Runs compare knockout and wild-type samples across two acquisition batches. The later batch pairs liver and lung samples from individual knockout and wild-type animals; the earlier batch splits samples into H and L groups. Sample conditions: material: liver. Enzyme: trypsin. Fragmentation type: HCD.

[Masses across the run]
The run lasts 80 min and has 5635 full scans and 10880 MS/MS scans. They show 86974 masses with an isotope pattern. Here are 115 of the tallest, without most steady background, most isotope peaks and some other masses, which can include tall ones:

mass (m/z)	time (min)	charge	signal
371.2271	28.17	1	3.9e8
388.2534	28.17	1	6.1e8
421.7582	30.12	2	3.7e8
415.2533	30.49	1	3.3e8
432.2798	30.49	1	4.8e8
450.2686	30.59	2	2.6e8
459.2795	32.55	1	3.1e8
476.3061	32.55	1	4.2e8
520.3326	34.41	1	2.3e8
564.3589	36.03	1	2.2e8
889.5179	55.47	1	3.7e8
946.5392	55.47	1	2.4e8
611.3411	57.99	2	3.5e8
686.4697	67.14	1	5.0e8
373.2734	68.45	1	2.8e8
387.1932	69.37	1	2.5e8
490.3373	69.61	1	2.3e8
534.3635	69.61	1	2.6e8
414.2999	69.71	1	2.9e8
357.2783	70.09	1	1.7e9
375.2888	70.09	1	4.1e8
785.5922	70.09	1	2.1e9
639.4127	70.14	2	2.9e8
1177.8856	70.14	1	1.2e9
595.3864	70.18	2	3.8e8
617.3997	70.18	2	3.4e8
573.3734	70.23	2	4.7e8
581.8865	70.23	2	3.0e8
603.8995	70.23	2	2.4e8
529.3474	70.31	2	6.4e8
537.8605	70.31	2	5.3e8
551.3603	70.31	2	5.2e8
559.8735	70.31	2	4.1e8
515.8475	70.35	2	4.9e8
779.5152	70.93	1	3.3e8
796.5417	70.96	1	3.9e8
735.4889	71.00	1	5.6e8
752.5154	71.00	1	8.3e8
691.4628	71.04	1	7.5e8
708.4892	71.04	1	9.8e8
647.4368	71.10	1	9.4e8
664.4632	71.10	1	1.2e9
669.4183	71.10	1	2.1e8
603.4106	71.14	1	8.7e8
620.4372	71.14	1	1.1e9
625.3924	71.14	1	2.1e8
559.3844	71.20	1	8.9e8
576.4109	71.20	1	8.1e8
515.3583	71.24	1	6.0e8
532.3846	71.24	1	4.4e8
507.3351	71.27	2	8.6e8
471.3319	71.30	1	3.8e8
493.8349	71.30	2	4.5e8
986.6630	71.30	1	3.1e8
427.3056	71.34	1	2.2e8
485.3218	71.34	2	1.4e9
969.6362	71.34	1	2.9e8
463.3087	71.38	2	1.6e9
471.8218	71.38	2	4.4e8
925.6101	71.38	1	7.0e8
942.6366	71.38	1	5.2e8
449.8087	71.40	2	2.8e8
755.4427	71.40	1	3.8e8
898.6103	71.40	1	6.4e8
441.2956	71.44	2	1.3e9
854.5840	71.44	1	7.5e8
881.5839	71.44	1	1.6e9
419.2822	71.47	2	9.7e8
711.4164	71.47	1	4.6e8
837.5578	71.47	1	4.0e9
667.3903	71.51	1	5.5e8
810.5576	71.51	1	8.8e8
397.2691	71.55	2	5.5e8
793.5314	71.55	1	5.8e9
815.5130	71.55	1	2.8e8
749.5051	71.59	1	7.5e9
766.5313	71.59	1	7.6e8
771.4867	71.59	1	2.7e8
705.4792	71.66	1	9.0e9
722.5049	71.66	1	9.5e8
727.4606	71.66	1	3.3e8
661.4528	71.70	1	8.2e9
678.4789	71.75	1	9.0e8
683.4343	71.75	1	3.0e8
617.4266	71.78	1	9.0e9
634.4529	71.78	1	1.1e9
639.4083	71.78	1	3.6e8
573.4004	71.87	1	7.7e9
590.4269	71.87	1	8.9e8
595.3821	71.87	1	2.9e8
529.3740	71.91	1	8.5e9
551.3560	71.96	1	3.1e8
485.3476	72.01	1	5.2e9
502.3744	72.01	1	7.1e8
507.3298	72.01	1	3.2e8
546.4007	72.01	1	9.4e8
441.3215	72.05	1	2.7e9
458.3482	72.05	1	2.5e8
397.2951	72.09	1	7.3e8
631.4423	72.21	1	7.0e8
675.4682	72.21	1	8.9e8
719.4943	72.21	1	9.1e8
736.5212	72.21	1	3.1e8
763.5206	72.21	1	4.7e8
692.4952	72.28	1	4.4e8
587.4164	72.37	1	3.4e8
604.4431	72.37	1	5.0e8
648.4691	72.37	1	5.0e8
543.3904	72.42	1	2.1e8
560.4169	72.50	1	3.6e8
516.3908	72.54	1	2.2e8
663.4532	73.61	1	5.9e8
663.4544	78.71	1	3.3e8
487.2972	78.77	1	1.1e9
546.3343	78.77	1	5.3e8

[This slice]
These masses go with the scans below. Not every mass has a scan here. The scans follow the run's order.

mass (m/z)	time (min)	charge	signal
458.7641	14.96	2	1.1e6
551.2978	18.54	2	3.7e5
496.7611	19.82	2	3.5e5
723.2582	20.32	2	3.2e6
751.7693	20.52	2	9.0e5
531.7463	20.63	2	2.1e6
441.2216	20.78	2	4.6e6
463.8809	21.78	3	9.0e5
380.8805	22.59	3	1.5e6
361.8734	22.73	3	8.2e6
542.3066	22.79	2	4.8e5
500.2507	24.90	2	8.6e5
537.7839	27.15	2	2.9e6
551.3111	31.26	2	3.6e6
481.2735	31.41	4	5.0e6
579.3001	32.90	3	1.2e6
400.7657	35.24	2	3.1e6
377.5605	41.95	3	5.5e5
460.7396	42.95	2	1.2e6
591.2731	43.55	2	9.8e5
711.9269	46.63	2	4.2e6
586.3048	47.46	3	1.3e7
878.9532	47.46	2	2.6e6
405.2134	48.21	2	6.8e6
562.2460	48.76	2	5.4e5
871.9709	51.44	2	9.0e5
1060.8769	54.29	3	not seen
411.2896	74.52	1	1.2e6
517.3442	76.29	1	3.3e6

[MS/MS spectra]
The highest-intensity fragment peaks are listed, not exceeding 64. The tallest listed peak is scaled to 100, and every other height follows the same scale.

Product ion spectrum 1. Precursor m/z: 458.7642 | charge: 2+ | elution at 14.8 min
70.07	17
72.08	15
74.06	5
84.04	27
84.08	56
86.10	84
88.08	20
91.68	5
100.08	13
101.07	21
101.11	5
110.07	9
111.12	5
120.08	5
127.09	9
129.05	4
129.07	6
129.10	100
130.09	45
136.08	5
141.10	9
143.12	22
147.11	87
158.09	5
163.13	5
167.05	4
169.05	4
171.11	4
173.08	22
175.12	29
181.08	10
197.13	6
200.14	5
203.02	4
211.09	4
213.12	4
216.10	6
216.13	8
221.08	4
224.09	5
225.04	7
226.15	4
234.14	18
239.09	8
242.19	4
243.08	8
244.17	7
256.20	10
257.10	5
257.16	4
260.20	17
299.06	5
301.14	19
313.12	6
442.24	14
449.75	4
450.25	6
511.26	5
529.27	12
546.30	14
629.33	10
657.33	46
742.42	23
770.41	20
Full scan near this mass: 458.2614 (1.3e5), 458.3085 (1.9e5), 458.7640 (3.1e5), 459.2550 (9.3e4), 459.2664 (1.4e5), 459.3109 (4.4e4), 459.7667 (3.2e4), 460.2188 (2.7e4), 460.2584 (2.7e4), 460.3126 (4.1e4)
Peaks accounted for:
| m/z | ion |
|---|---|
| 147.11 | y(1) +K |
| 260.20 | y(2) +L |
| 442.24 | b(3) +[Carbamidomethyl]-RVE |
| 529.27 | b(4) +S |
| 657.33 | b(5) +Q |
| 770.41 | b(6) +L |
| 129.10 | y(1)-H2O |
| 130.09 | y(1)-NH3 |
| 242.19 | y(2)-H2O |
| 511.26 | b(4)-H2O |
| 629.33 | a(5) |
| 742.42 | a(6) |
| 449.75 | parent-H2O^2 |
| 450.25 | parent-NH3^2 |
| 72.08 | imm V |
| 84.04 | imm E-H2O |
| 84.08 | imm K-NH3 |
| 86.10 | imm L/I |
| 101.07 | imm Q |
| 101.11 | imm K |
Sequence: [Carbamidomethyl]-RVESQLK
Probability correct: 0.30
Close rivals: none in contention

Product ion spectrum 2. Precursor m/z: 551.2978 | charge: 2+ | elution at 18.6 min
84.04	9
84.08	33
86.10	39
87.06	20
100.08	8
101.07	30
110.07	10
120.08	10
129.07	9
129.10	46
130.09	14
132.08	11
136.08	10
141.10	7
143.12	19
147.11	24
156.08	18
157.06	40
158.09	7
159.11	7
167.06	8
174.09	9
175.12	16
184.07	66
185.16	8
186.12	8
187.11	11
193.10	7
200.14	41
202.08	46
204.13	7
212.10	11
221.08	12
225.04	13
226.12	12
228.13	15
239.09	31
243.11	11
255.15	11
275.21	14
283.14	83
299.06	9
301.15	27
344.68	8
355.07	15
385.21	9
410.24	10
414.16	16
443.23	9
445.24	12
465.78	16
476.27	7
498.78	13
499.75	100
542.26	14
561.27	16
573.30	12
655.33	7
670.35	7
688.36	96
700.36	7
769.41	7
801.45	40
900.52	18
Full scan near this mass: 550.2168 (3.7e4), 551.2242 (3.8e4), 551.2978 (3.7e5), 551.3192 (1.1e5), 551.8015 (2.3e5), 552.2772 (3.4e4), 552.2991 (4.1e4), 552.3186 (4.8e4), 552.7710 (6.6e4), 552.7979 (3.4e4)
Peaks accounted for:
| m/z | ion |
|---|---|
| 147.11 | y(1) +K |
| 275.21 | y(2) +K |
| 688.36 | y(6) |
| 344.68 | y(6)^2 |
| 801.45 | y(7) +L |
| 900.52 | y(8) +V |
| 202.08 | b(2) +[Carbamidomethyl]-GS |
| 301.15 | b(3) +V |
| 129.10 | y(1)-H2O |
| 130.09 | y(1)-NH3 |
| 573.30 | y(5)-H2O |
| 670.35 | y(6)-H2O |
| 184.07 | b(2)-H2O |
| 283.14 | b(3)-H2O |
| 87.06 | a(1) |
| 174.09 | a(2) |
| 159.11 | int(SV-CO) |
| 187.11 | int(SV) |
| 212.10 | int(PN) |
| 414.16 | int(PNSD) |
| 542.26 | int(PNSDK) |
| 84.08 | imm K-NH3 |
| 86.10 | imm L/I |
Sequence: [Carbamidomethyl]-GSVLPNSDKK
Probability correct: 0.70
Close rivals: none in contention

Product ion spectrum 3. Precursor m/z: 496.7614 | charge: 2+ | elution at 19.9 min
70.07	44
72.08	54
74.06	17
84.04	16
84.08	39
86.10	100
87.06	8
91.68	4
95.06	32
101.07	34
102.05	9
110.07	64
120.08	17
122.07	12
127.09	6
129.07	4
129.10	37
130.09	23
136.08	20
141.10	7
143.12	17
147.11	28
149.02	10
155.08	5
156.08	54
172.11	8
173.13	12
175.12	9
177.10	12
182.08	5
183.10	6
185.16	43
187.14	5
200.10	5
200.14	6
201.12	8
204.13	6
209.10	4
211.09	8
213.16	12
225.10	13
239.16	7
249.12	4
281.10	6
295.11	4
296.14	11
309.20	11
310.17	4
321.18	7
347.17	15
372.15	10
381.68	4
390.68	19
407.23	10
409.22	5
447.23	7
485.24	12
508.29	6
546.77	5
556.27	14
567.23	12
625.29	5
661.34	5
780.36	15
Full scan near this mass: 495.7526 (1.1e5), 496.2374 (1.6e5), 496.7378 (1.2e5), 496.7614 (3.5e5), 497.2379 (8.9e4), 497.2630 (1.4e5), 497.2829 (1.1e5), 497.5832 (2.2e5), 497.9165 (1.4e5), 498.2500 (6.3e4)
Peaks accounted for:
| m/z | ion |
|---|---|
| 156.08 | y(1) +H |
| 372.15 | y(3) +SE |
| 485.24 | y(4) +I |
| 556.27 | y(5) +A |
| 347.17 | y(6)^2 +H |
| 780.36 | y(7) +S |
| 390.68 | y(7)^2 |
| 447.23 | y(8)^2 +I |
| 213.16 | b(2) +VI |
| 508.29 | b(5) +SHA |
| 381.68 | y(7)-H2O^2 |
| 185.16 | a(2) |
| 173.13 | int(IS-CO) |
| 201.12 | int(IS) |
| 209.10 | int(HA) |
| 225.10 | int(SH) |
| 296.14 | int(SHA) |
| 409.22 | int(ISHA) |
| 72.08 | imm V |
| 84.04 | imm E-H2O |
| 86.10 | imm L/I |
| 102.05 | imm E |
| 110.07 | imm H |
Sequence: VISHAISEH
Probability correct: 0.99
Close rivals: none in contention

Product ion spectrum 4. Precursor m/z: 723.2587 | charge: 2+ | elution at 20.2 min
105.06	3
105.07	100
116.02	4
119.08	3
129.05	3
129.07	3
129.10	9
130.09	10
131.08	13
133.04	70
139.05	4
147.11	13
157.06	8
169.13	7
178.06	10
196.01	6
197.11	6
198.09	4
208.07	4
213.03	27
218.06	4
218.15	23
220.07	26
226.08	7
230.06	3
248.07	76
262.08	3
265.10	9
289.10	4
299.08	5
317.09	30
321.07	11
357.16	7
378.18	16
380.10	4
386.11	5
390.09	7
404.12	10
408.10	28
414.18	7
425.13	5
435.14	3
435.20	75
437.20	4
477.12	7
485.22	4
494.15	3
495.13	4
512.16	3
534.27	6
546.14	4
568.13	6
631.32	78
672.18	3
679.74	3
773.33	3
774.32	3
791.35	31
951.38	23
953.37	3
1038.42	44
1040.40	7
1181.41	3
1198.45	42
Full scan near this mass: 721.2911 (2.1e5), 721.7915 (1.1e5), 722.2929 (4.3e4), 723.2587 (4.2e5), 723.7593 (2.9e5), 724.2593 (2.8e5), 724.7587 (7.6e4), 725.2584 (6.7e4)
Peaks accounted for:
| m/z | ion |
|---|---|
| 147.11 | y(1) +K |
| 218.15 | y(2) +A |
| 378.18 | y(3) +C[Carbamidomethyl] |
| 435.20 | y(4) +G |
| 534.27 | y(5) +V |
| 631.32 | y(6) +P |
| 791.35 | y(7) +C[Carbamidomethyl] |
| 951.38 | y(8) +C[Carbamidomethyl] |
| 1038.42 | y(9) +S |
| 1198.45 | y(10) +C[Carbamidomethyl] |
| 679.74 | y(11)^2 +C[Carbamidomethyl] |
| 248.07 | b(2) +SC[Carbamidomethyl] |
| 408.10 | b(3) +C[Carbamidomethyl] |
| 495.13 | b(4) +S |
| 129.10 | y(1)-H2O |
| 130.09 | y(1)-NH3 |
| 774.32 | y(7)-NH3 |
| 1181.41 | y(10)-NH3 |
| 230.06 | b(2)-H2O |
| 390.09 | b(3)-H2O |
| 477.12 | b(4)-H2O |
| 220.07 | a(2) |
| 380.10 | a(3) |
| 218.06 | int(GC[Carbamidomethyl]) |
| 289.10 | int(GC[Carbamidomethyl]A) |
| 321.07 | int(C[Carbamidomethyl]C[Carbamidomethyl]) |
| 357.16 | int(C[Carbamidomethyl]PV) |
| 414.18 | int(C[Carbamidomethyl]PVG) |
| 485.22 | int(PVGC[Carbamidomethyl]A) |
| 568.13 | int(C[Carbamidomethyl]C[Carbamidomethyl]SC[Carbamidomethyl]) |
| 133.04 | imm C(cam) |
Sequence: SC[Carbamidomethyl]C[Carbamidomethyl]SC[Carbamidomethyl]C[Carbamidomethyl]PVGC[Carbamidomethyl]AK
Probability correct: 0.99
Close rivals: none in contention

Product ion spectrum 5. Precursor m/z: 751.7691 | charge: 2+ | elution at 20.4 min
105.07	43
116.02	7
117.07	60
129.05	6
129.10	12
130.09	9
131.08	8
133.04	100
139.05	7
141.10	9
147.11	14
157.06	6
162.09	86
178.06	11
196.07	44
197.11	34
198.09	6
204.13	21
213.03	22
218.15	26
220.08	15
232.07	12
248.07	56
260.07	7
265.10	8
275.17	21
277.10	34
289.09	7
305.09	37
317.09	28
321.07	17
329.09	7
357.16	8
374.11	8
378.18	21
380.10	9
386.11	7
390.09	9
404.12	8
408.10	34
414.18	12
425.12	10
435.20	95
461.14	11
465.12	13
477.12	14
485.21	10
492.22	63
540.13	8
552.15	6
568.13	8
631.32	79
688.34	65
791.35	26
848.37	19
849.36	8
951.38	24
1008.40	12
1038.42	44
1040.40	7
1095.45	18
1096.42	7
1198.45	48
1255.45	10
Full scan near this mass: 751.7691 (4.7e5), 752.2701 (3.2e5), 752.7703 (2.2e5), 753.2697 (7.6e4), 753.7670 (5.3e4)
Against scan 4, the neutral mass is about 57.02 Da heavier. Recurring here: scan 4's y(2), y(3), y(4), y(6), y(7), y(8), y(9) and y(10). Shifted by that mass: scan 4's b(2) to 305.09, b(3) to 465.12, b(4) to 552.15.
Peaks accounted for:
| m/z | ion |
|---|---|
| 147.11 | y(1) +K |
| 218.15 | y(2) +A |
| 378.18 | y(3) +C[Carbamidomethyl] |
| 435.20 | y(4) +G |
| 631.32 | y(6) +PV |
| 791.35 | y(7) +C[Carbamidomethyl] |
| 951.38 | y(8) +C[Carbamidomethyl] |
| 1038.42 | y(9) +S |
| 1198.45 | y(10) +C[Carbamidomethyl] |
| 305.09 | b(2) +[Carbamidomethyl]-SC[Carbamidomethyl] |
| 465.12 | b(3) +C[Carbamidomethyl] |
| 552.15 | b(4) +S |
| 129.10 | y(1)-H2O |
| 130.09 | y(1)-NH3 |
| 117.07 | a(1) |
| 277.10 | a(2) |
| 289.09 | int(GC[Carbamidomethyl]A) |
| 357.16 | int(C[Carbamidomethyl]PV) |
| 390.09 | int(C[Carbamidomethyl]C[Carbamidomethyl]S-H2O) |
| 408.10 | int(C[Carbamidomethyl]C[Carbamidomethyl]S) |
| 414.18 | int(C[Carbamidomethyl]PVG) |
| 485.21 | int(PVGC[Carbamidomethyl]A) |
| 568.13 | int(C[Carbamidomethyl]C[Carbamidomethyl]SC[Carbamidomethyl]) |
| 133.04 | imm C(cam) |
Sequence: [Carbamidomethyl]-SC[Carbamidomethyl]C[Carbamidomethyl]SC[Carbamidomethyl]C[Carbamidomethyl]PVGC[Carbamidomethyl]AK
Probability correct: 0.70
Close rivals: none in contention

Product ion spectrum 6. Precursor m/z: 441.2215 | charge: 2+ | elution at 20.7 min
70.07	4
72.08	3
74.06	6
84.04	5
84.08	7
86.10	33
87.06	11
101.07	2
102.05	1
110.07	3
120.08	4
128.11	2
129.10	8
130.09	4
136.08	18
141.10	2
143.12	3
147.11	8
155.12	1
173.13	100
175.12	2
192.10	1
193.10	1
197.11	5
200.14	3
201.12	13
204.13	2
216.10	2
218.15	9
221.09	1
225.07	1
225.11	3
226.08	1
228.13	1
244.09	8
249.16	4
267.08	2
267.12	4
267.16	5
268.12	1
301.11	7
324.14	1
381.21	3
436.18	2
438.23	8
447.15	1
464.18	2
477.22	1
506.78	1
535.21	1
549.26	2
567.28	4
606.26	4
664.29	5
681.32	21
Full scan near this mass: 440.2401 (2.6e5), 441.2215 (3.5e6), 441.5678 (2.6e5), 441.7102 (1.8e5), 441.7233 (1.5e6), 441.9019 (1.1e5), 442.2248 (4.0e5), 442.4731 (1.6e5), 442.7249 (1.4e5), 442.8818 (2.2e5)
Peaks accounted for:
| m/z | ion |
|---|---|
| 147.11 | y(1) +K |
| 218.15 | y(2) +A |
| 381.21 | y(3) +Y |
| 438.23 | y(4) +G |
| 567.28 | y(5) +E |
| 681.32 | y(6) +N |
| 201.12 | b(2) +SL |
| 664.29 | b(6) |
| 129.10 | y(1)-H2O |
| 130.09 | y(1)-NH3 |
| 200.14 | y(2)-H2O |
| 549.26 | y(5)-H2O |
| 173.13 | a(2) |
| 193.10 | int(GY-CO) |
| 216.10 | int(NE-CO) |
| 221.09 | int(GY) |
| 226.08 | int(NE-H2O) |
| 228.13 | int(LN) |
| 244.09 | int(NE) |
| 301.11 | int(NEG) |
| 464.18 | int(NEGY) |
| 84.04 | imm E-H2O |
| 84.08 | imm K-NH3 |
| 86.10 | imm L/I |
| 87.06 | imm N |
| 102.05 | imm E |
| 136.08 | imm Y |
Sequence: SLNEGYAK
Probability correct: 0.99
Close rivals: none in contention

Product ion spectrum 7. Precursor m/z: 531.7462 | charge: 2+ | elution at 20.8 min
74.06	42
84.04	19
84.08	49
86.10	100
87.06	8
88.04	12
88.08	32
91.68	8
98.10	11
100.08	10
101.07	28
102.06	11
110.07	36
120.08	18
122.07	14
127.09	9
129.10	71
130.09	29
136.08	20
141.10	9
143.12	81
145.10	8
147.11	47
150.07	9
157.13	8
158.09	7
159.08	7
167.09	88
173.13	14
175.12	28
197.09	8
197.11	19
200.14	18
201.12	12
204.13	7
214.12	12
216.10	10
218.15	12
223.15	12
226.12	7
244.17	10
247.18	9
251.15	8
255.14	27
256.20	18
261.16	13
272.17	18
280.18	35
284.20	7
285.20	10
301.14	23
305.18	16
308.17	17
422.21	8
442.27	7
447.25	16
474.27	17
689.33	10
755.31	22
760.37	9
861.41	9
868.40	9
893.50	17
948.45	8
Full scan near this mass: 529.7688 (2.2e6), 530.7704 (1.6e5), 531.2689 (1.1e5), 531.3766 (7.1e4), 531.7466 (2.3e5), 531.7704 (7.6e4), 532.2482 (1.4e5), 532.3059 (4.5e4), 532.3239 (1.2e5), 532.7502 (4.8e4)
Peaks accounted for:
| m/z | ion |
|---|---|
| 147.11 | y(1) +K |
| 218.15 | y(2) +A |
| 305.18 | y(3) +S |
| 755.31 | y(7) |
| 868.40 | y(8) +I |
| 308.17 | b(2) +[Carbamidomethyl]-HI |
| 129.10 | y(1)-H2O |
| 130.09 | y(1)-NH3 |
| 200.14 | y(2)-H2O |
| 201.12 | y(2)-NH3 |
| 167.09 | a(1) |
| 280.18 | a(2) |
| 84.08 | imm K-NH3 |
| 86.10 | imm L/I |
| 88.04 | imm D |
| 110.07 | imm H |
| 136.08 | imm Y |
Sequence: [Carbamidomethyl]-HIGYDDSAK
Probability correct: 0.55
Close rivals: H[Carbamidomethyl]IGYDDSAK 0.05
These differ only in where the modification sits.

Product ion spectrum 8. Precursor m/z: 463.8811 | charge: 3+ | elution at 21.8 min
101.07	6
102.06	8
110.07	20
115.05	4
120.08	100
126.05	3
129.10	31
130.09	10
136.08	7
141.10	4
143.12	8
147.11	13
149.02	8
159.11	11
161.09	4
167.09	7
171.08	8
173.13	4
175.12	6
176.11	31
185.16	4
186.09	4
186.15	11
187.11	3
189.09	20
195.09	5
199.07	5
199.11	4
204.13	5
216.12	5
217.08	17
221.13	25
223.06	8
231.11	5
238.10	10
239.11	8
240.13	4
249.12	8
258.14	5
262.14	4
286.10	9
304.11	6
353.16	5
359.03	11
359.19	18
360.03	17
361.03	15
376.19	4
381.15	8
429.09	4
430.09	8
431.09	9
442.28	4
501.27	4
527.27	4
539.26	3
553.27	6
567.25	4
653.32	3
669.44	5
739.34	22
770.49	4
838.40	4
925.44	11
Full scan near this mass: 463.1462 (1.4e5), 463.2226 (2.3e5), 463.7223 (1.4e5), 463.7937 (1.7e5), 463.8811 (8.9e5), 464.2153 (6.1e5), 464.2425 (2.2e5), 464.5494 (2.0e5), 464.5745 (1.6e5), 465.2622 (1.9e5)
Peaks accounted for:
| m/z | ion |
|---|---|
| 147.11 | y(1) +K |
| 262.14 | y(2) +D |
| 359.19 | y(3) +P |
| 553.27 | y(5) +GH |
| 739.34 | y(7) +GE |
| 838.40 | y(8) +V |
| 925.44 | y(9) +S |
| 249.12 | b(2) +FT |
| 129.10 | y(1)-H2O |
| 130.09 | y(1)-NH3 |
| 231.11 | b(2)-H2O |
| 221.13 | a(2) |
| 286.10 | int(SES-H2O) |
| 304.11 | int(SES) |
| 381.15 | int(GEGH) |
| 102.06 | imm E |
| 110.07 | imm H |
| 120.08 | imm F |
Sequence: FTSESVGEGHPDK
Probability correct: 0.99
Close rivals: none in contention

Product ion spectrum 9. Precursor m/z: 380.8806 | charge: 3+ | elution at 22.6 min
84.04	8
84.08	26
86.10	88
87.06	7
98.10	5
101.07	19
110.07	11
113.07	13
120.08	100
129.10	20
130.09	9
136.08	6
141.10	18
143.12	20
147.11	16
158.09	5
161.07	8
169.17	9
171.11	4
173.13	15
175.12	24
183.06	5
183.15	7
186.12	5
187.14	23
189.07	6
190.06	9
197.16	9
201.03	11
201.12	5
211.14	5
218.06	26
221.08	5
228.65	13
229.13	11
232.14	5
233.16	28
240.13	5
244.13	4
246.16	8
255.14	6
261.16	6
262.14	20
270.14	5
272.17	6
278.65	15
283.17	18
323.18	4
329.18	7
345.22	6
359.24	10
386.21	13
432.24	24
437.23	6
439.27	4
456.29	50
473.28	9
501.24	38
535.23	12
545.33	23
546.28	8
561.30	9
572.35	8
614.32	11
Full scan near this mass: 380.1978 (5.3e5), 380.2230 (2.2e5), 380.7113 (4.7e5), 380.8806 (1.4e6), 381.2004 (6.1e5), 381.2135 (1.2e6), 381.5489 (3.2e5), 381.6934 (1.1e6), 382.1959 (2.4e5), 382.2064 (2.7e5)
Peaks accounted for:
| m/z | ion |
|---|---|
| 175.12 | y(1) +R |
| 246.16 | y(2) +A |
| 359.24 | y(3) +L |
| 456.29 | y(4) +P |
| 228.65 | y(4)^2 |
| 323.18 | b(2) +KH[Carbamidomethyl] |
| 437.23 | b(3) +N |
| 158.09 | y(1)-NH3 |
| 229.13 | y(2)-NH3 |
| 439.27 | y(4)-NH3 |
| 84.08 | imm K-NH3 |
| 86.10 | imm L/I |
| 87.06 | imm N |
| 110.07 | imm H |
| 120.08 | imm F |
Sequence: KH[Carbamidomethyl]NFTPLAR
Probability correct: 0.55
Close rivals: [Carbamidomethyl]-KHNFTPLAR 0.15
These differ only in where the modification sits.

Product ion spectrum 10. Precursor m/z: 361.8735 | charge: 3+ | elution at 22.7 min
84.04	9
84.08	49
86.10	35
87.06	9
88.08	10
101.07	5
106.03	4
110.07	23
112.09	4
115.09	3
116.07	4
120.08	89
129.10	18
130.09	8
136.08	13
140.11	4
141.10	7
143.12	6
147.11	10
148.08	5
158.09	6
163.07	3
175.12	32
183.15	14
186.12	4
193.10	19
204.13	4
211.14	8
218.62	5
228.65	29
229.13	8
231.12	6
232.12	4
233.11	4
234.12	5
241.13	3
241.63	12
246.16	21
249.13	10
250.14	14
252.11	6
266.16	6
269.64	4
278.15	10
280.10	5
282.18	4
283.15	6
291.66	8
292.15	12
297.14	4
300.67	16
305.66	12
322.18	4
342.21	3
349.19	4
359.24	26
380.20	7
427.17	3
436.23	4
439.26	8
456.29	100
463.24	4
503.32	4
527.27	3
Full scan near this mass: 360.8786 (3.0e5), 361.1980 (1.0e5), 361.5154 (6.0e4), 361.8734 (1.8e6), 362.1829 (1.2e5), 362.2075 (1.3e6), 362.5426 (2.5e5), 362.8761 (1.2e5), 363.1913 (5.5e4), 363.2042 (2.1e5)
Peaks accounted for:
| m/z | ion |
|---|---|
| 175.12 | y(1) +R |
| 246.16 | y(2) +A |
| 359.24 | y(3) +L |
| 456.29 | y(4) +P |
| 228.65 | y(4)^2 |
| 266.16 | b(2) +KH |
| 380.20 | b(3) +N |
| 527.27 | b(4) +F |
| 158.09 | y(1)-NH3 |
| 229.13 | y(2)-NH3 |
| 342.21 | y(3)-NH3 |
| 439.26 | y(4)-NH3 |
| 249.13 | b(2)-NH3 |
| 305.66 | b(5)-H2O^2 |
| 183.15 | int(PL-CO) |
| 211.14 | int(PL) |
| 252.11 | int(HN) |
| 282.18 | int(PLA) |
| 84.08 | imm K-NH3 |
| 86.10 | imm L/I |
| 87.06 | imm N |
| 110.07 | imm H |
| 112.09 | imm R-NH3 |
| 120.08 | imm F |
Sequence: KHNFTPLAR
Probability correct: 0.99
Close rivals: none in contention

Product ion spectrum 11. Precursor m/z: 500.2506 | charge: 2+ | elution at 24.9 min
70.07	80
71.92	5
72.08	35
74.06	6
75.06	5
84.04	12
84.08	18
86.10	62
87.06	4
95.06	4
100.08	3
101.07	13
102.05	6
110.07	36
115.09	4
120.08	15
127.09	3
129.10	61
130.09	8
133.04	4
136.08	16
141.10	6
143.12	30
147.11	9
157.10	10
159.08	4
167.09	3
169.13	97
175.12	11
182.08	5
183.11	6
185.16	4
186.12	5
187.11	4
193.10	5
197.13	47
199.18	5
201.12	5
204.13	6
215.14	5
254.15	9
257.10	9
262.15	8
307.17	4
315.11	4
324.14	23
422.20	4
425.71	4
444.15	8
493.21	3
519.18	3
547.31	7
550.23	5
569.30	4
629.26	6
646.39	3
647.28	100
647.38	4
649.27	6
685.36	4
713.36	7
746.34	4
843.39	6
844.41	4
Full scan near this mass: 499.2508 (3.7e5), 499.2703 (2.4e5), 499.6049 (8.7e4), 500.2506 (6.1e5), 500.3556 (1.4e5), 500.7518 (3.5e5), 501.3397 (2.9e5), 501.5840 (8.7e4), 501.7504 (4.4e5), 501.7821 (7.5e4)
Peaks accounted for:
| m/z | ion |
|---|---|
| 147.11 | y(1) +K |
| 204.13 | y(2) +G |
| 493.21 | y(4) +C[Carbamidomethyl]E |
| 550.23 | y(5) +G |
| 647.28 | y(6) +P |
| 324.14 | y(6)^2 |
| 746.34 | y(7) +V |
| 422.20 | y(8)^2 +P |
| 157.10 | b(2) +GV |
| 254.15 | b(3) +P |
| 130.09 | y(1)-NH3 |
| 186.12 | y(2)-H2O |
| 187.11 | y(2)-NH3 |
| 629.26 | y(6)-H2O |
| 129.10 | a(2) |
| 169.13 | int(VP-CO) |
| 197.13 | int(VP) |
| 315.11 | int(PGC[Carbamidomethyl]) |
| 444.15 | int(PGC[Carbamidomethyl]E) |
| 70.07 | imm P |
| 72.08 | imm V |
| 84.04 | imm E-H2O |
| 84.08 | imm K-NH3 |
| 102.05 | imm E |
| 133.04 | imm C(cam) |
Sequence: GVPVPGC[Carbamidomethyl]EGK
Probability correct: 0.99
Close rivals: none in contention

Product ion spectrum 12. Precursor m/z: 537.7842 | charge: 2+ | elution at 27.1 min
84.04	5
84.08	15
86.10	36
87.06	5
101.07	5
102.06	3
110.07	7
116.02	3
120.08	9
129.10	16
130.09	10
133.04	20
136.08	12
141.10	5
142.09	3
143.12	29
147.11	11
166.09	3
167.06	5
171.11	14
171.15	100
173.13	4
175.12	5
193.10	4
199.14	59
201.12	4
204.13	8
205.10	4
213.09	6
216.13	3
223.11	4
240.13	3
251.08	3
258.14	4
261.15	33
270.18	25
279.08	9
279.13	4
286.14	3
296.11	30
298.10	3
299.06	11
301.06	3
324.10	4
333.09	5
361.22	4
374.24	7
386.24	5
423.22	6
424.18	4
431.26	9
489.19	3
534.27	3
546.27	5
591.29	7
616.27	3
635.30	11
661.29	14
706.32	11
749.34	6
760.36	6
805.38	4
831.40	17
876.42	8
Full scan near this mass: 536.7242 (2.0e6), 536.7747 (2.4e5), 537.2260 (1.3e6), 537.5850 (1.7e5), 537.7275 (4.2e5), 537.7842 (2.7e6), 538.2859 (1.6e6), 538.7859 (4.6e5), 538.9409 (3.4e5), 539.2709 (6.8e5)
Peaks accounted for:
| m/z | ion |
|---|---|
| 261.15 | y(2) +KN |
| 374.24 | y(3) +I |
| 431.26 | y(4) +G |
| 591.29 | y(5) +C[Carbamidomethyl] |
| 706.32 | y(6) +D |
| 805.38 | y(7) +V |
| 876.42 | y(8) +A |
| 199.14 | b(2) +VV |
| 270.18 | b(3) +A |
| 171.15 | a(2) |
| 143.12 | int(VA-CO) |
| 171.11 | int(VA) |
| 286.14 | int(AVD) |
| 333.09 | int(DC[Carbamidomethyl]G) |
| 84.08 | imm K-NH3 |
| 86.10 | imm L/I |
| 87.06 | imm N |
| 133.04 | imm C(cam) |
Sequence: VVAVDC[Carbamidomethyl]GIKN
Probability correct: 0.99
Close rivals: none in contention

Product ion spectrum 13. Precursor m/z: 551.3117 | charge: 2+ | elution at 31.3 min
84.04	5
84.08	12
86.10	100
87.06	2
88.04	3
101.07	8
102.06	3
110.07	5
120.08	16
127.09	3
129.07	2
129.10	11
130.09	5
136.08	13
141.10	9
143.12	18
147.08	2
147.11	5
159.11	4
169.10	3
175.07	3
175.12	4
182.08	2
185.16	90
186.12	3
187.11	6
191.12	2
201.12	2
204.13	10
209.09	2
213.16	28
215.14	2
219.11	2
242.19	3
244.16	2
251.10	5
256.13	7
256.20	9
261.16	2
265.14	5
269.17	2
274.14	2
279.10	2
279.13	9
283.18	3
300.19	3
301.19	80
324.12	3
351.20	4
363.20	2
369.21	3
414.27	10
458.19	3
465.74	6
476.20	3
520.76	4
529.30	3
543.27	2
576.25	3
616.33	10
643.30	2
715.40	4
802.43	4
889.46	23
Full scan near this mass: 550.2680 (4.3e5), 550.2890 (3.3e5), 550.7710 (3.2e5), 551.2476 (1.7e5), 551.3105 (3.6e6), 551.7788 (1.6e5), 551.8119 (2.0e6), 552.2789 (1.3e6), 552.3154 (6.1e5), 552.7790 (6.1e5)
Peaks accounted for:
| m/z | ion |
|---|---|
| 204.13 | y(1) +K[Carbamidomethyl] |
| 301.19 | y(2) +P |
| 414.27 | y(3) +L |
| 529.30 | y(4) +D |
| 616.33 | y(5) +S |
| 715.40 | y(6) +V |
| 802.43 | y(7) +S |
| 889.46 | y(8) +S |
| 213.16 | b(2) +LV |
| 300.19 | b(3) +S |
| 186.12 | y(1)-H2O |
| 187.11 | y(1)-NH3 |
| 283.18 | y(2)-H2O |
| 369.21 | b(4)-H2O |
| 185.16 | a(2) |
| 147.08 | int(SS-CO) |
| 175.07 | int(SS) |
| 256.13 | int(VSS-H2O) |
| 274.14 | int(VSS) |
| 86.10 | imm L/I |
| 88.04 | imm D |
Sequence: LVSSVSDLPK[Carbamidomethyl]
Probability correct: 0.60
Close rivals: none in contention

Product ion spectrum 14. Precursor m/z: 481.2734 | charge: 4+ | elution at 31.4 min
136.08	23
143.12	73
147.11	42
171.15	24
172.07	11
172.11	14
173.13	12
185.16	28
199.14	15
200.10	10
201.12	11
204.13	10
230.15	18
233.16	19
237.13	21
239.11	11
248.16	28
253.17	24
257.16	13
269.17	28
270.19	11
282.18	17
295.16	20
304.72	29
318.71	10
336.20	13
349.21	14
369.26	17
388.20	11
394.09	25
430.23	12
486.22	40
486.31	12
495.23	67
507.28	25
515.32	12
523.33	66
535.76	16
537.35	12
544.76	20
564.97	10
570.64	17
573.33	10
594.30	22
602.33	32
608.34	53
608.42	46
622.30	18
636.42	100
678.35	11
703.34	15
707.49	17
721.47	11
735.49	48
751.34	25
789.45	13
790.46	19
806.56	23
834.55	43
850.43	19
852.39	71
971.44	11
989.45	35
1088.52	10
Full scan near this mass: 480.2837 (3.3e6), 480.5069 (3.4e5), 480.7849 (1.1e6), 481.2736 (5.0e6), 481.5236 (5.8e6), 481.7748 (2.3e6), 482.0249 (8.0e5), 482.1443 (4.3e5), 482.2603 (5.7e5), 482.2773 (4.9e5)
Peaks accounted for:
| m/z | ion |
|---|---|
| 147.11 | y(1) +K |
| 248.16 | y(2) +T |
| 349.21 | y(3) +T |
| 507.28 | y(5) +GT |
| 622.30 | y(6) +D |
| 751.34 | y(7) +E |
| 852.39 | y(8) +T |
| 989.45 | y(9) +H |
| 495.23 | y(9)^2 |
| 1088.52 | y(10) +V |
| 544.76 | y(10)^2 |
| 594.30 | y(11)^2 +V |
| 570.64 | y(16)^3 |
| 608.34 | y(17)^3 +L |
| 369.26 | b(3) +VLR |
| 523.33 | b(5) +PG |
| 636.42 | b(6) +L |
| 318.71 | b(6)^2 |
| 735.49 | b(7) +V |
| 834.55 | b(8) +V |
| 230.15 | y(2)-H2O |
| 971.44 | y(9)-H2O |
| 486.22 | y(9)-H2O^2 |
| 535.76 | y(10)-H2O^2 |
| 253.17 | b(5)-H2O^2 |
| 185.16 | a(2) |
| 608.42 | a(6) |
| 707.49 | a(7) |
| 806.56 | a(8) |
| 171.15 | int(VV-CO) |
| 199.14 | int(VV) |
| 237.13 | int(VH) |
| 239.11 | int(HT) |
| 270.19 | int(LR) |
| 336.20 | int(VVH) |
Sequence: VLRPGLVVVHTEDGTTTK
Probability correct: 0.99
Close rivals: none in contention

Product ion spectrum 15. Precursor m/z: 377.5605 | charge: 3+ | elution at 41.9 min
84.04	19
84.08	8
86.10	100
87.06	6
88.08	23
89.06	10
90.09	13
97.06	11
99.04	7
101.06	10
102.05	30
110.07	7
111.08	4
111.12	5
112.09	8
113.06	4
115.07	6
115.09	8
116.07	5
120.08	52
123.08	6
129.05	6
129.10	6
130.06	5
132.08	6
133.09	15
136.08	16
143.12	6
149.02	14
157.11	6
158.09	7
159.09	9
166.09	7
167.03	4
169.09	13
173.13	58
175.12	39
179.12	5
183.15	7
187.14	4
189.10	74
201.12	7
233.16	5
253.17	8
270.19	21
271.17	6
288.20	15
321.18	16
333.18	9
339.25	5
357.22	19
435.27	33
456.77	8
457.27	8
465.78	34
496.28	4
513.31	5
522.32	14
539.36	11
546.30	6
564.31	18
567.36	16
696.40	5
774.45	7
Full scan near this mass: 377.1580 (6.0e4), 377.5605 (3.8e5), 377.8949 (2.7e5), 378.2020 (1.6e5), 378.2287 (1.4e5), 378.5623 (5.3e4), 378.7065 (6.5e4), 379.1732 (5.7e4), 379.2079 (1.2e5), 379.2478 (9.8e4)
Peaks accounted for:
| m/z | ion |
|---|---|
| 175.12 | y(1) +R |
| 288.20 | y(2) +L |
| 435.27 | y(3) +F |
| 564.31 | y(4) +E |
| 774.45 | y(6) +PL |
| 465.78 | y(7)^2 +R |
| 522.32 | y(8)^2 +L |
| 201.12 | b(2) +SL |
| 357.22 | b(3) +R |
| 179.12 | b(3)^2 |
| 567.36 | b(5) +PL |
| 696.40 | b(6) +E |
| 157.11 | y(1)-H2O |
| 158.09 | y(1)-NH3 |
| 271.17 | y(2)-NH3 |
| 546.30 | y(4)-H2O |
| 456.77 | y(7)-H2O^2 |
| 457.27 | y(7)-NH3^2 |
| 513.31 | y(8)-H2O^2 |
| 173.13 | a(2) |
| 539.36 | a(5) |
| 496.28 | int(RPLE) |
| 84.04 | imm E-H2O |
| 86.10 | imm L/I |
| 102.05 | imm E |
| 112.09 | imm R-NH3 |
| 120.08 | imm F |
Sequence: SLRPLEFLR
Probability correct: 0.99
Close rivals: none in contention

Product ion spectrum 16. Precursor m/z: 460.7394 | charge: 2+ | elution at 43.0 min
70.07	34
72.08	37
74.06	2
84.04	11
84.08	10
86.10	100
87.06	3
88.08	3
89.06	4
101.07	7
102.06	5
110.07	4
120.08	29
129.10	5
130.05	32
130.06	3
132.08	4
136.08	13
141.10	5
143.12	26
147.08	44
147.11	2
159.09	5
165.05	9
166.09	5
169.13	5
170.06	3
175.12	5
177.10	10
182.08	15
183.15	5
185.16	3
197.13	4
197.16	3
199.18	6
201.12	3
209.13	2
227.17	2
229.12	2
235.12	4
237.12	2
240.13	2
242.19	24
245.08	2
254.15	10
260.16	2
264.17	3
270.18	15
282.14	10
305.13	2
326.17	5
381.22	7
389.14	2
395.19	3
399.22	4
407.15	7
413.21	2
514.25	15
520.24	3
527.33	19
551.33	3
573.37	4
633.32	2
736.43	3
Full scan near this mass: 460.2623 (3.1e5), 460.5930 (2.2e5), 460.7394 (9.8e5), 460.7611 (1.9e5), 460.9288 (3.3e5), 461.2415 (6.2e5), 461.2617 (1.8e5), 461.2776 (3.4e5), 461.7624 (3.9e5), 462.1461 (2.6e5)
Peaks accounted for:
| m/z | ion |
|---|---|
| 147.08 | y(1) +Q |
| 260.16 | y(2) +L |
| 270.18 | b(2) +[Carbamidomethyl]-LV |
| 399.22 | b(3) +E |
| 514.25 | b(4) +D |
| 130.05 | y(1)-NH3 |
| 143.12 | a(1) |
| 242.19 | a(2) |
| 201.12 | int(VE-CO) |
| 229.12 | int(VE) |
| 245.08 | int(ED) |
| 72.08 | imm V |
| 84.04 | imm E-H2O |
| 86.10 | imm L/I |
| 101.07 | imm Q |
| 102.06 | imm E |
| 120.08 | imm F |
Sequence: [Carbamidomethyl]-LVEDFLQ
Probability correct: 0.60
Close rivals: none in contention

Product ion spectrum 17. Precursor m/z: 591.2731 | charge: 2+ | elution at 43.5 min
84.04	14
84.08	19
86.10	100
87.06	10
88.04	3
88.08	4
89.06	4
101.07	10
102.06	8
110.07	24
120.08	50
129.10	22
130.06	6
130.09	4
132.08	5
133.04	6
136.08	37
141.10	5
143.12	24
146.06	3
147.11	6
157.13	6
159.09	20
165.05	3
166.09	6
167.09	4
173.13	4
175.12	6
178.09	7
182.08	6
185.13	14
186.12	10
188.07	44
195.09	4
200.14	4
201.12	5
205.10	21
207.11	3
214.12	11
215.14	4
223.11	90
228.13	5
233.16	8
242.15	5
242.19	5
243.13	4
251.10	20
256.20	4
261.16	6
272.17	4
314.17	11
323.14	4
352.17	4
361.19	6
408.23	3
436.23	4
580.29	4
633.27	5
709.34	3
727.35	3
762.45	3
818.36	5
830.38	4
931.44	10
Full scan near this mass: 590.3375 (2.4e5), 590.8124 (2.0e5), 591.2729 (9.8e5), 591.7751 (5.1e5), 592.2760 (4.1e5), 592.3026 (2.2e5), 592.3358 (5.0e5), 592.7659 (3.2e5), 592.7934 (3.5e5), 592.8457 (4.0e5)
Peaks accounted for:
| m/z | ion |
|---|---|
| 205.10 | y(1) +W |
| 352.17 | y(2) +F |
| 633.27 | y(5) +HGS |
| 818.36 | y(7) +NA |
| 931.44 | y(8) +L |
| 251.10 | b(2) +SY |
| 830.38 | b(8) |
| 223.11 | a(2) |
| 167.09 | int(HG-CO) |
| 195.09 | int(HG) |
| 200.14 | int(LN-CO) |
| 228.13 | int(LN) |
| 323.14 | int(NAH) |
| 436.23 | int(LNAH) |
| 86.10 | imm L/I |
| 87.06 | imm N |
| 110.07 | imm H |
| 120.08 | imm F |
| 136.08 | imm Y |
| 159.09 | imm W |
Sequence: SYLNAHGSFW
Probability correct: 0.60
Close rivals: none in contention

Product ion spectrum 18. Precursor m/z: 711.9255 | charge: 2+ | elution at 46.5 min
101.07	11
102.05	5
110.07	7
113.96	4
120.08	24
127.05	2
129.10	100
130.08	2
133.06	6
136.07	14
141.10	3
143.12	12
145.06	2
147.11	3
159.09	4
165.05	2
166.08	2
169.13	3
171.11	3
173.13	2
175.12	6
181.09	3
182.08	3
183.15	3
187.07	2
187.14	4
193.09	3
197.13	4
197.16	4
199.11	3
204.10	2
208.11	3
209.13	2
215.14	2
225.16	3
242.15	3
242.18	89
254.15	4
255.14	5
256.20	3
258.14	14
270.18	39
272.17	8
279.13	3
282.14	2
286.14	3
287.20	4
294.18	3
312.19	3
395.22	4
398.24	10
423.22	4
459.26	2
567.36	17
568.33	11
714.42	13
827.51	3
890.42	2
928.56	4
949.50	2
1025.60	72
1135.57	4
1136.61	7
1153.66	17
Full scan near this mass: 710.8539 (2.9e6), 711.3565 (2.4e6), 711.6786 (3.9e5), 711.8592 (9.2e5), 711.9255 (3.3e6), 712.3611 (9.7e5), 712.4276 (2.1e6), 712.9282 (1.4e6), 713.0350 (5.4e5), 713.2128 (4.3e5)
Peaks accounted for:
| m/z | ion |
|---|---|
| 175.12 | y(1) +R |
| 272.17 | y(2) +P |
| 567.36 | y(5) +PVV |
| 714.42 | y(6) +F |
| 827.51 | y(7) +I |
| 928.56 | y(8) +T |
| 1025.60 | y(9) +P |
| 1153.66 | y(10) +Q |
| 270.18 | b(2) +[Carbamidomethyl]-VL |
| 398.24 | b(3) +Q |
| 255.14 | y(2)-NH3 |
| 568.33 | y(10)-H2O^2 |
| 129.10 | a(1) |
| 242.18 | a(2) |
| 169.13 | int(PV-CO) |
| 171.11 | int(PT-CO) |
| 181.09 | int(PT-H2O) |
| 187.14 | int(TI-CO) |
| 197.13 | int(PV) |
| 199.11 | int(PT) |
| 215.14 | int(TI) |
| 242.15 | int(LQ) |
| 294.18 | int(PTI-H2O) |
| 312.19 | int(PTI) |
| 459.26 | int(PTIF) |
| 101.07 | imm Q |
| 120.08 | imm F |
Sequence: [Carbamidomethyl]-VLQPTIFPVVPR
Probability correct: 0.65
Close rivals: none in contention

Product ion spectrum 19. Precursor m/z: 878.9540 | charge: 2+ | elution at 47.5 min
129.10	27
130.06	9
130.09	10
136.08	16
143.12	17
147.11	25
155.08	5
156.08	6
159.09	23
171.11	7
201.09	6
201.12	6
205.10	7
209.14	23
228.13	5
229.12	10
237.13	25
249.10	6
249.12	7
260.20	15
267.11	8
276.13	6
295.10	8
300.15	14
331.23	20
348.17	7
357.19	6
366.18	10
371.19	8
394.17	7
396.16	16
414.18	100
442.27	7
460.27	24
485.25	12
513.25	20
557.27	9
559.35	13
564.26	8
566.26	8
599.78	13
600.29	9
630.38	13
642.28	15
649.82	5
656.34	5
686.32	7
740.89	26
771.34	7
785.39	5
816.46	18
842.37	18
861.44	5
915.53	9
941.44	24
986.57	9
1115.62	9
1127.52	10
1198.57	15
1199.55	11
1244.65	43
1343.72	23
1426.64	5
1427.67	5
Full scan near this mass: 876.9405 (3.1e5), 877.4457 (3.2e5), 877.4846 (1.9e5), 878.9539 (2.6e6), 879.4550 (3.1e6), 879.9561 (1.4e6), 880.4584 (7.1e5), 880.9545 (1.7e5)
Peaks accounted for:
| m/z | ion |
|---|---|
| 147.11 | y(1) +K |
| 260.20 | y(2) +L |
| 331.23 | y(3) +A |
| 460.27 | y(4) +E |
| 559.35 | y(5) +V |
| 630.38 | y(6) +A |
| 816.46 | y(7) +W |
| 915.53 | y(8) +V |
| 986.57 | y(9) +A |
| 1115.62 | y(10) +E |
| 1244.65 | y(11) +E |
| 1343.72 | y(12) +V |
| 740.89 | y(13)^2 +H |
| 414.18 | b(3) +FEH |
| 513.25 | b(4) +V |
| 642.28 | b(5) +E |
| 771.34 | b(6) +E |
| 842.37 | b(7) +A |
| 941.44 | b(8) +V |
| 1127.52 | b(9) +W |
| 564.26 | b(9)^2 |
| 1198.57 | b(10) +A |
| 599.78 | b(10)^2 |
| 1426.64 | b(12) +VE |
| 129.10 | y(1)-H2O |
| 130.09 | y(1)-NH3 |
| 442.27 | y(4)-H2O |
| 396.16 | b(3)-H2O |
| 249.12 | a(2) |
| 485.25 | a(4) |
| 143.12 | int(AV-CO) |
| 171.11 | int(AV) |
| 201.09 | int(EA) |
| 201.12 | int(VE-CO) |
| 209.14 | int(HV-CO) |
| 229.12 | int(VE) |
| 237.13 | int(HV) |
| 249.10 | int(EH-H2O) |
| 267.11 | int(EH) |
| 300.15 | int(EAV) |
| 348.17 | int(EHV-H2O) |
| 357.19 | int(AVW) |
| 366.18 | int(EHV) |
| 371.19 | int(AVEA) |
| 159.09 | imm W |
Sequence: FEHVEEAVWAVEALK
Probability correct: 0.90
Close rivals: none in contention

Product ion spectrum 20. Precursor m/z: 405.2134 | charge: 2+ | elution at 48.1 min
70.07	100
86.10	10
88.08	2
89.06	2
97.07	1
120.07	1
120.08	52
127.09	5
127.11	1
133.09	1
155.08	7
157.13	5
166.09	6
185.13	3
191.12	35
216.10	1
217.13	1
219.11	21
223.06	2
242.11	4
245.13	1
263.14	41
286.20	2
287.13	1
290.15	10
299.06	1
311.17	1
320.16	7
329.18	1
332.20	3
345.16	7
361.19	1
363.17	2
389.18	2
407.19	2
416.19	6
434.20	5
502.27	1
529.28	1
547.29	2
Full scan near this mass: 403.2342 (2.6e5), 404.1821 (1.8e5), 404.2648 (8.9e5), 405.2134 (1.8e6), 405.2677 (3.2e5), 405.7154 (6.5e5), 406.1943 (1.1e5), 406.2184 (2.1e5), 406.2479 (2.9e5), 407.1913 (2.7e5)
Peaks accounted for:
| m/z | ion |
|---|---|
| 166.09 | y(1) +F |
| 263.14 | y(2) +P |
| 320.16 | y(3) +G |
| 407.19 | y(4) +S |
| 219.11 | b(2) +AF |
| 290.15 | b(3) +A |
| 547.29 | b(6) +ISG |
| 245.13 | y(2)-H2O |
| 389.18 | y(4)-H2O |
| 502.27 | y(5)-H2O |
| 529.28 | b(6)-H2O |
| 191.12 | a(2) |
| 127.09 | int(GP-CO) |
| 155.08 | int(GP) |
| 157.13 | int(AI-CO) |
| 185.13 | int(AI) |
| 242.11 | int(SGP) |
| 329.18 | int(AISG) |
| 70.07 | imm P |
| 86.10 | imm L/I |
| 120.08 | imm F |
Sequence: AFAISGPF
Probability correct: 0.99
Close rivals: none in contention

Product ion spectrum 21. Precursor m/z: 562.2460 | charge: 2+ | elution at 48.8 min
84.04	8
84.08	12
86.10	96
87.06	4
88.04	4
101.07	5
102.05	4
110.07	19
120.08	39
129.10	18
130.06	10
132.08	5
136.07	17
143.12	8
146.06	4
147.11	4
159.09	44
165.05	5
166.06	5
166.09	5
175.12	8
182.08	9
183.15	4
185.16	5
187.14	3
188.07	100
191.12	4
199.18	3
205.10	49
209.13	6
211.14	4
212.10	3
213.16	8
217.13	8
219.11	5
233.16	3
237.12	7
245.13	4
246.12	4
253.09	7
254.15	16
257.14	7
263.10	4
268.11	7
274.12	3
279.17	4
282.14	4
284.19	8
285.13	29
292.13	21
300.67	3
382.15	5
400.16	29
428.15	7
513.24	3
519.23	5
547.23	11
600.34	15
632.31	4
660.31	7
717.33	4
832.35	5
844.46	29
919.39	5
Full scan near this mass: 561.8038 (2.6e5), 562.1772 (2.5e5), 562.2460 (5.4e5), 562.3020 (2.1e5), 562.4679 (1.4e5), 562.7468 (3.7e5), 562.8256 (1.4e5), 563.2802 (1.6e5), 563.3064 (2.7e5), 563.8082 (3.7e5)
Peaks accounted for:
| m/z | ion |
|---|---|
| 205.10 | y(1) +W |
| 292.13 | y(2) +S |
| 285.13 | b(2) +FH |
| 400.16 | b(3) +D |
| 547.23 | b(4) +F |
| 274.12 | b(4)^2 |
| 660.31 | b(5) +L |
| 717.33 | b(6) +G |
| 832.35 | b(7) +D |
| 919.39 | b(8) +S |
| 382.15 | b(3)-H2O |
| 257.14 | a(2) |
| 519.23 | a(4) |
| 632.31 | a(5) |
| 253.09 | int(HD) |
| 263.10 | int(DF) |
| 513.24 | int(HDFL) |
| 86.10 | imm L/I |
| 88.04 | imm D |
| 110.07 | imm H |
| 120.08 | imm F |
| 159.09 | imm W |
Sequence: FHDFLGDSW
Probability correct: 0.99
Close rivals: none in contention

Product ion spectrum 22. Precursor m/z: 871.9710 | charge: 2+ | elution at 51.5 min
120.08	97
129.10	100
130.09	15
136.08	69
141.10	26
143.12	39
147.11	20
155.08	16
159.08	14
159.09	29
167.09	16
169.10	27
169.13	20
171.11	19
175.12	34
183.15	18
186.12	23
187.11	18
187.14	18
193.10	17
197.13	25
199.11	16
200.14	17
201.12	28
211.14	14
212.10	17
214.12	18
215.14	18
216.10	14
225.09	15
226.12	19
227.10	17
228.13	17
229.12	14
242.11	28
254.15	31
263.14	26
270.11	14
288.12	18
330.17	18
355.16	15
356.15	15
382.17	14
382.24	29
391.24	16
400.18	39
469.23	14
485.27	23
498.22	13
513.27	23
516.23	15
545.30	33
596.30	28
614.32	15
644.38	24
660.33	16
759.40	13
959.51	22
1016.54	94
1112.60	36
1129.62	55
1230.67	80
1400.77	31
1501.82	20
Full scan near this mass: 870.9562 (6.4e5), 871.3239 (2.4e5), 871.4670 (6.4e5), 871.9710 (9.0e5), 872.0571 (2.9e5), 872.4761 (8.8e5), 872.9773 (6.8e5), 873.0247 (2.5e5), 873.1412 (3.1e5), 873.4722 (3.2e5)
Peaks accounted for:
| m/z | ion |
|---|---|
| 175.12 | y(1) +R |
| 545.30 | y(4) +EIQ |
| 660.33 | y(5) +D |
| 759.40 | y(6) +V |
| 959.51 | y(8) +SL |
| 1016.54 | y(9) +G |
| 1129.62 | y(10) +L |
| 1230.67 | y(11) +T |
| 1400.77 | y(13) +GL |
| 1501.82 | y(14) +T |
| 242.11 | b(2) +[Carbamidomethyl]-SP |
| 400.18 | b(4) +TG |
| 513.27 | b(5) +L |
| 614.32 | b(6) +T |
| 1112.60 | y(10)-NH3 |
| 382.17 | b(4)-H2O |
| 596.30 | b(6)-H2O |
| 214.12 | a(2) |
| 485.27 | a(5) |
Sequence: [Carbamidomethyl]-SPTGLTLGSLVDEIQR
Probability correct: 0.65
Close rivals: none in contention

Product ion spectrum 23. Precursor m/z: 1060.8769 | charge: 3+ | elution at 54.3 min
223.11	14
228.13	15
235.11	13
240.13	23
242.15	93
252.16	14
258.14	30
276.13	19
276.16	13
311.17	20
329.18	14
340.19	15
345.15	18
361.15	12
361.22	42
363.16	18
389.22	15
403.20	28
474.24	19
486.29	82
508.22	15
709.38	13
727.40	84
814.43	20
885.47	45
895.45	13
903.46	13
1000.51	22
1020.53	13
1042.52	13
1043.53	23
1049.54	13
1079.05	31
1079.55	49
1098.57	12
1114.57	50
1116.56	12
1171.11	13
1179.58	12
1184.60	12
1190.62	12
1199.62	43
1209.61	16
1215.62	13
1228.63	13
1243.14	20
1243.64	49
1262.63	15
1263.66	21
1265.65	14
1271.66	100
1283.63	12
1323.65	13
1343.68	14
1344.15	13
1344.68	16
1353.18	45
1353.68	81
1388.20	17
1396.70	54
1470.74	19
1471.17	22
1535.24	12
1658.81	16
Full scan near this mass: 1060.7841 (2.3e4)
Peaks accounted for:
| m/z | ion |
|---|---|
| 276.16 | y(2) +EK |
| 486.29 | y(4) +PL |
| 727.40 | y(7) +PGS |
| 814.43 | y(8) +S |
| 885.47 | y(9) +A |
| 1215.62 | y(12) +SKD |
| 1043.53 | y(19)^2 |
| 1079.05 | y(20)^2 +A |
| 1114.57 | y(21)^2 +A |
| 1171.11 | y(22)^2 +L |
| 1199.62 | y(23)^2 +G |
| 1243.14 | y(24)^2 +S |
| 1271.66 | y(25)^2 +G |
| 1353.18 | y(26)^2 +Y |
| 242.15 | b(3) +IGA |
| 389.22 | b(4) +F |
| 1396.70 | b(28)^2 |
| 258.14 | y(2)-H2O |
| 709.38 | y(7)-H2O |
| 1190.62 | y(23)-H2O^2 |
| 1262.63 | y(25)-H2O^2 |
| 1344.15 | y(26)-H2O^2 |
| 1344.68 | y(26)-NH3^2 |
| 361.22 | a(4) |
| 235.11 | int(FS) |
| 276.13 | int(GAF) |
| 329.18 | int(SGLA) |
| 340.19 | int(PLE) |
| 363.16 | int(GAFS) |
| 1079.55 | y(20)^2 13C |
| 1243.64 | y(24)^2 13C |
| 1353.68 | y(26)^2 13C |
Sequence: IGAFSYGSGLAASFFSFRVSKDASPGSPLEK
Probability correct: 0.99
Close rivals: none in contention

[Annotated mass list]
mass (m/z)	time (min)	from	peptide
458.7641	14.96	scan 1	[Carbamidomethyl]-RVESQLK (only a guess)
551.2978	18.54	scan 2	[Carbamidomethyl]-GSVLPNSDKK (uncertain)
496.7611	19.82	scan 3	VISHAISEH
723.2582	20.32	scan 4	SC[Carbamidomethyl]C[Carbamidomethyl]SC[Carbamidomethyl]C[Carbamidomethyl]PVGC[Carbamidomethyl]AK
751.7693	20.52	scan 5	[Carbamidomethyl]-SC[Carbamidomethyl]C[Carbamidomethyl]SC[Carbamidomethyl]C[Carbamidomethyl]PVGC[Carbamidomethyl]AK (uncertain)
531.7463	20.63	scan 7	[Carbamidomethyl]-HIGYDDSAK (uncertain)
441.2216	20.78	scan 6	SLNEGYAK
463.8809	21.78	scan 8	FTSESVGEGHPDK
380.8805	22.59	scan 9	KH[Carbamidomethyl]NFTPLAR (uncertain)
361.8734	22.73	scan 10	KHNFTPLAR
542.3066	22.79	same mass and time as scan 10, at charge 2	KHNFTPLAR
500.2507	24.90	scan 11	GVPVPGC[Carbamidomethyl]EGK
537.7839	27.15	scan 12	VVAVDC[Carbamidomethyl]GIKN
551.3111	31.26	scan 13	LVSSVSDLPK[Carbamidomethyl] (uncertain)
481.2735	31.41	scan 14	VLRPGLVVVHTEDGTTTK
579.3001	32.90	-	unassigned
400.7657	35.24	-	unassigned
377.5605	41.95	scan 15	SLRPLEFLR
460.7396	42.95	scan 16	[Carbamidomethyl]-LVEDFLQ (uncertain)
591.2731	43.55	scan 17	SYLNAHGSFW (uncertain)
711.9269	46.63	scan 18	[Carbamidomethyl]-VLQPTIFPVVPR (uncertain)
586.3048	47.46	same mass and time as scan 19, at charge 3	FEHVEEAVWAVEALK
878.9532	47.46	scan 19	FEHVEEAVWAVEALK
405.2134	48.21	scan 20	AFAISGPF
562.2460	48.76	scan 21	FHDFLGDSW
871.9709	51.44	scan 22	[Carbamidomethyl]-SPTGLTLGSLVDEIQR (uncertain)
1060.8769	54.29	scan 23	IGAFSYGSGLAASFFSFRVSKDASPGSPLEK
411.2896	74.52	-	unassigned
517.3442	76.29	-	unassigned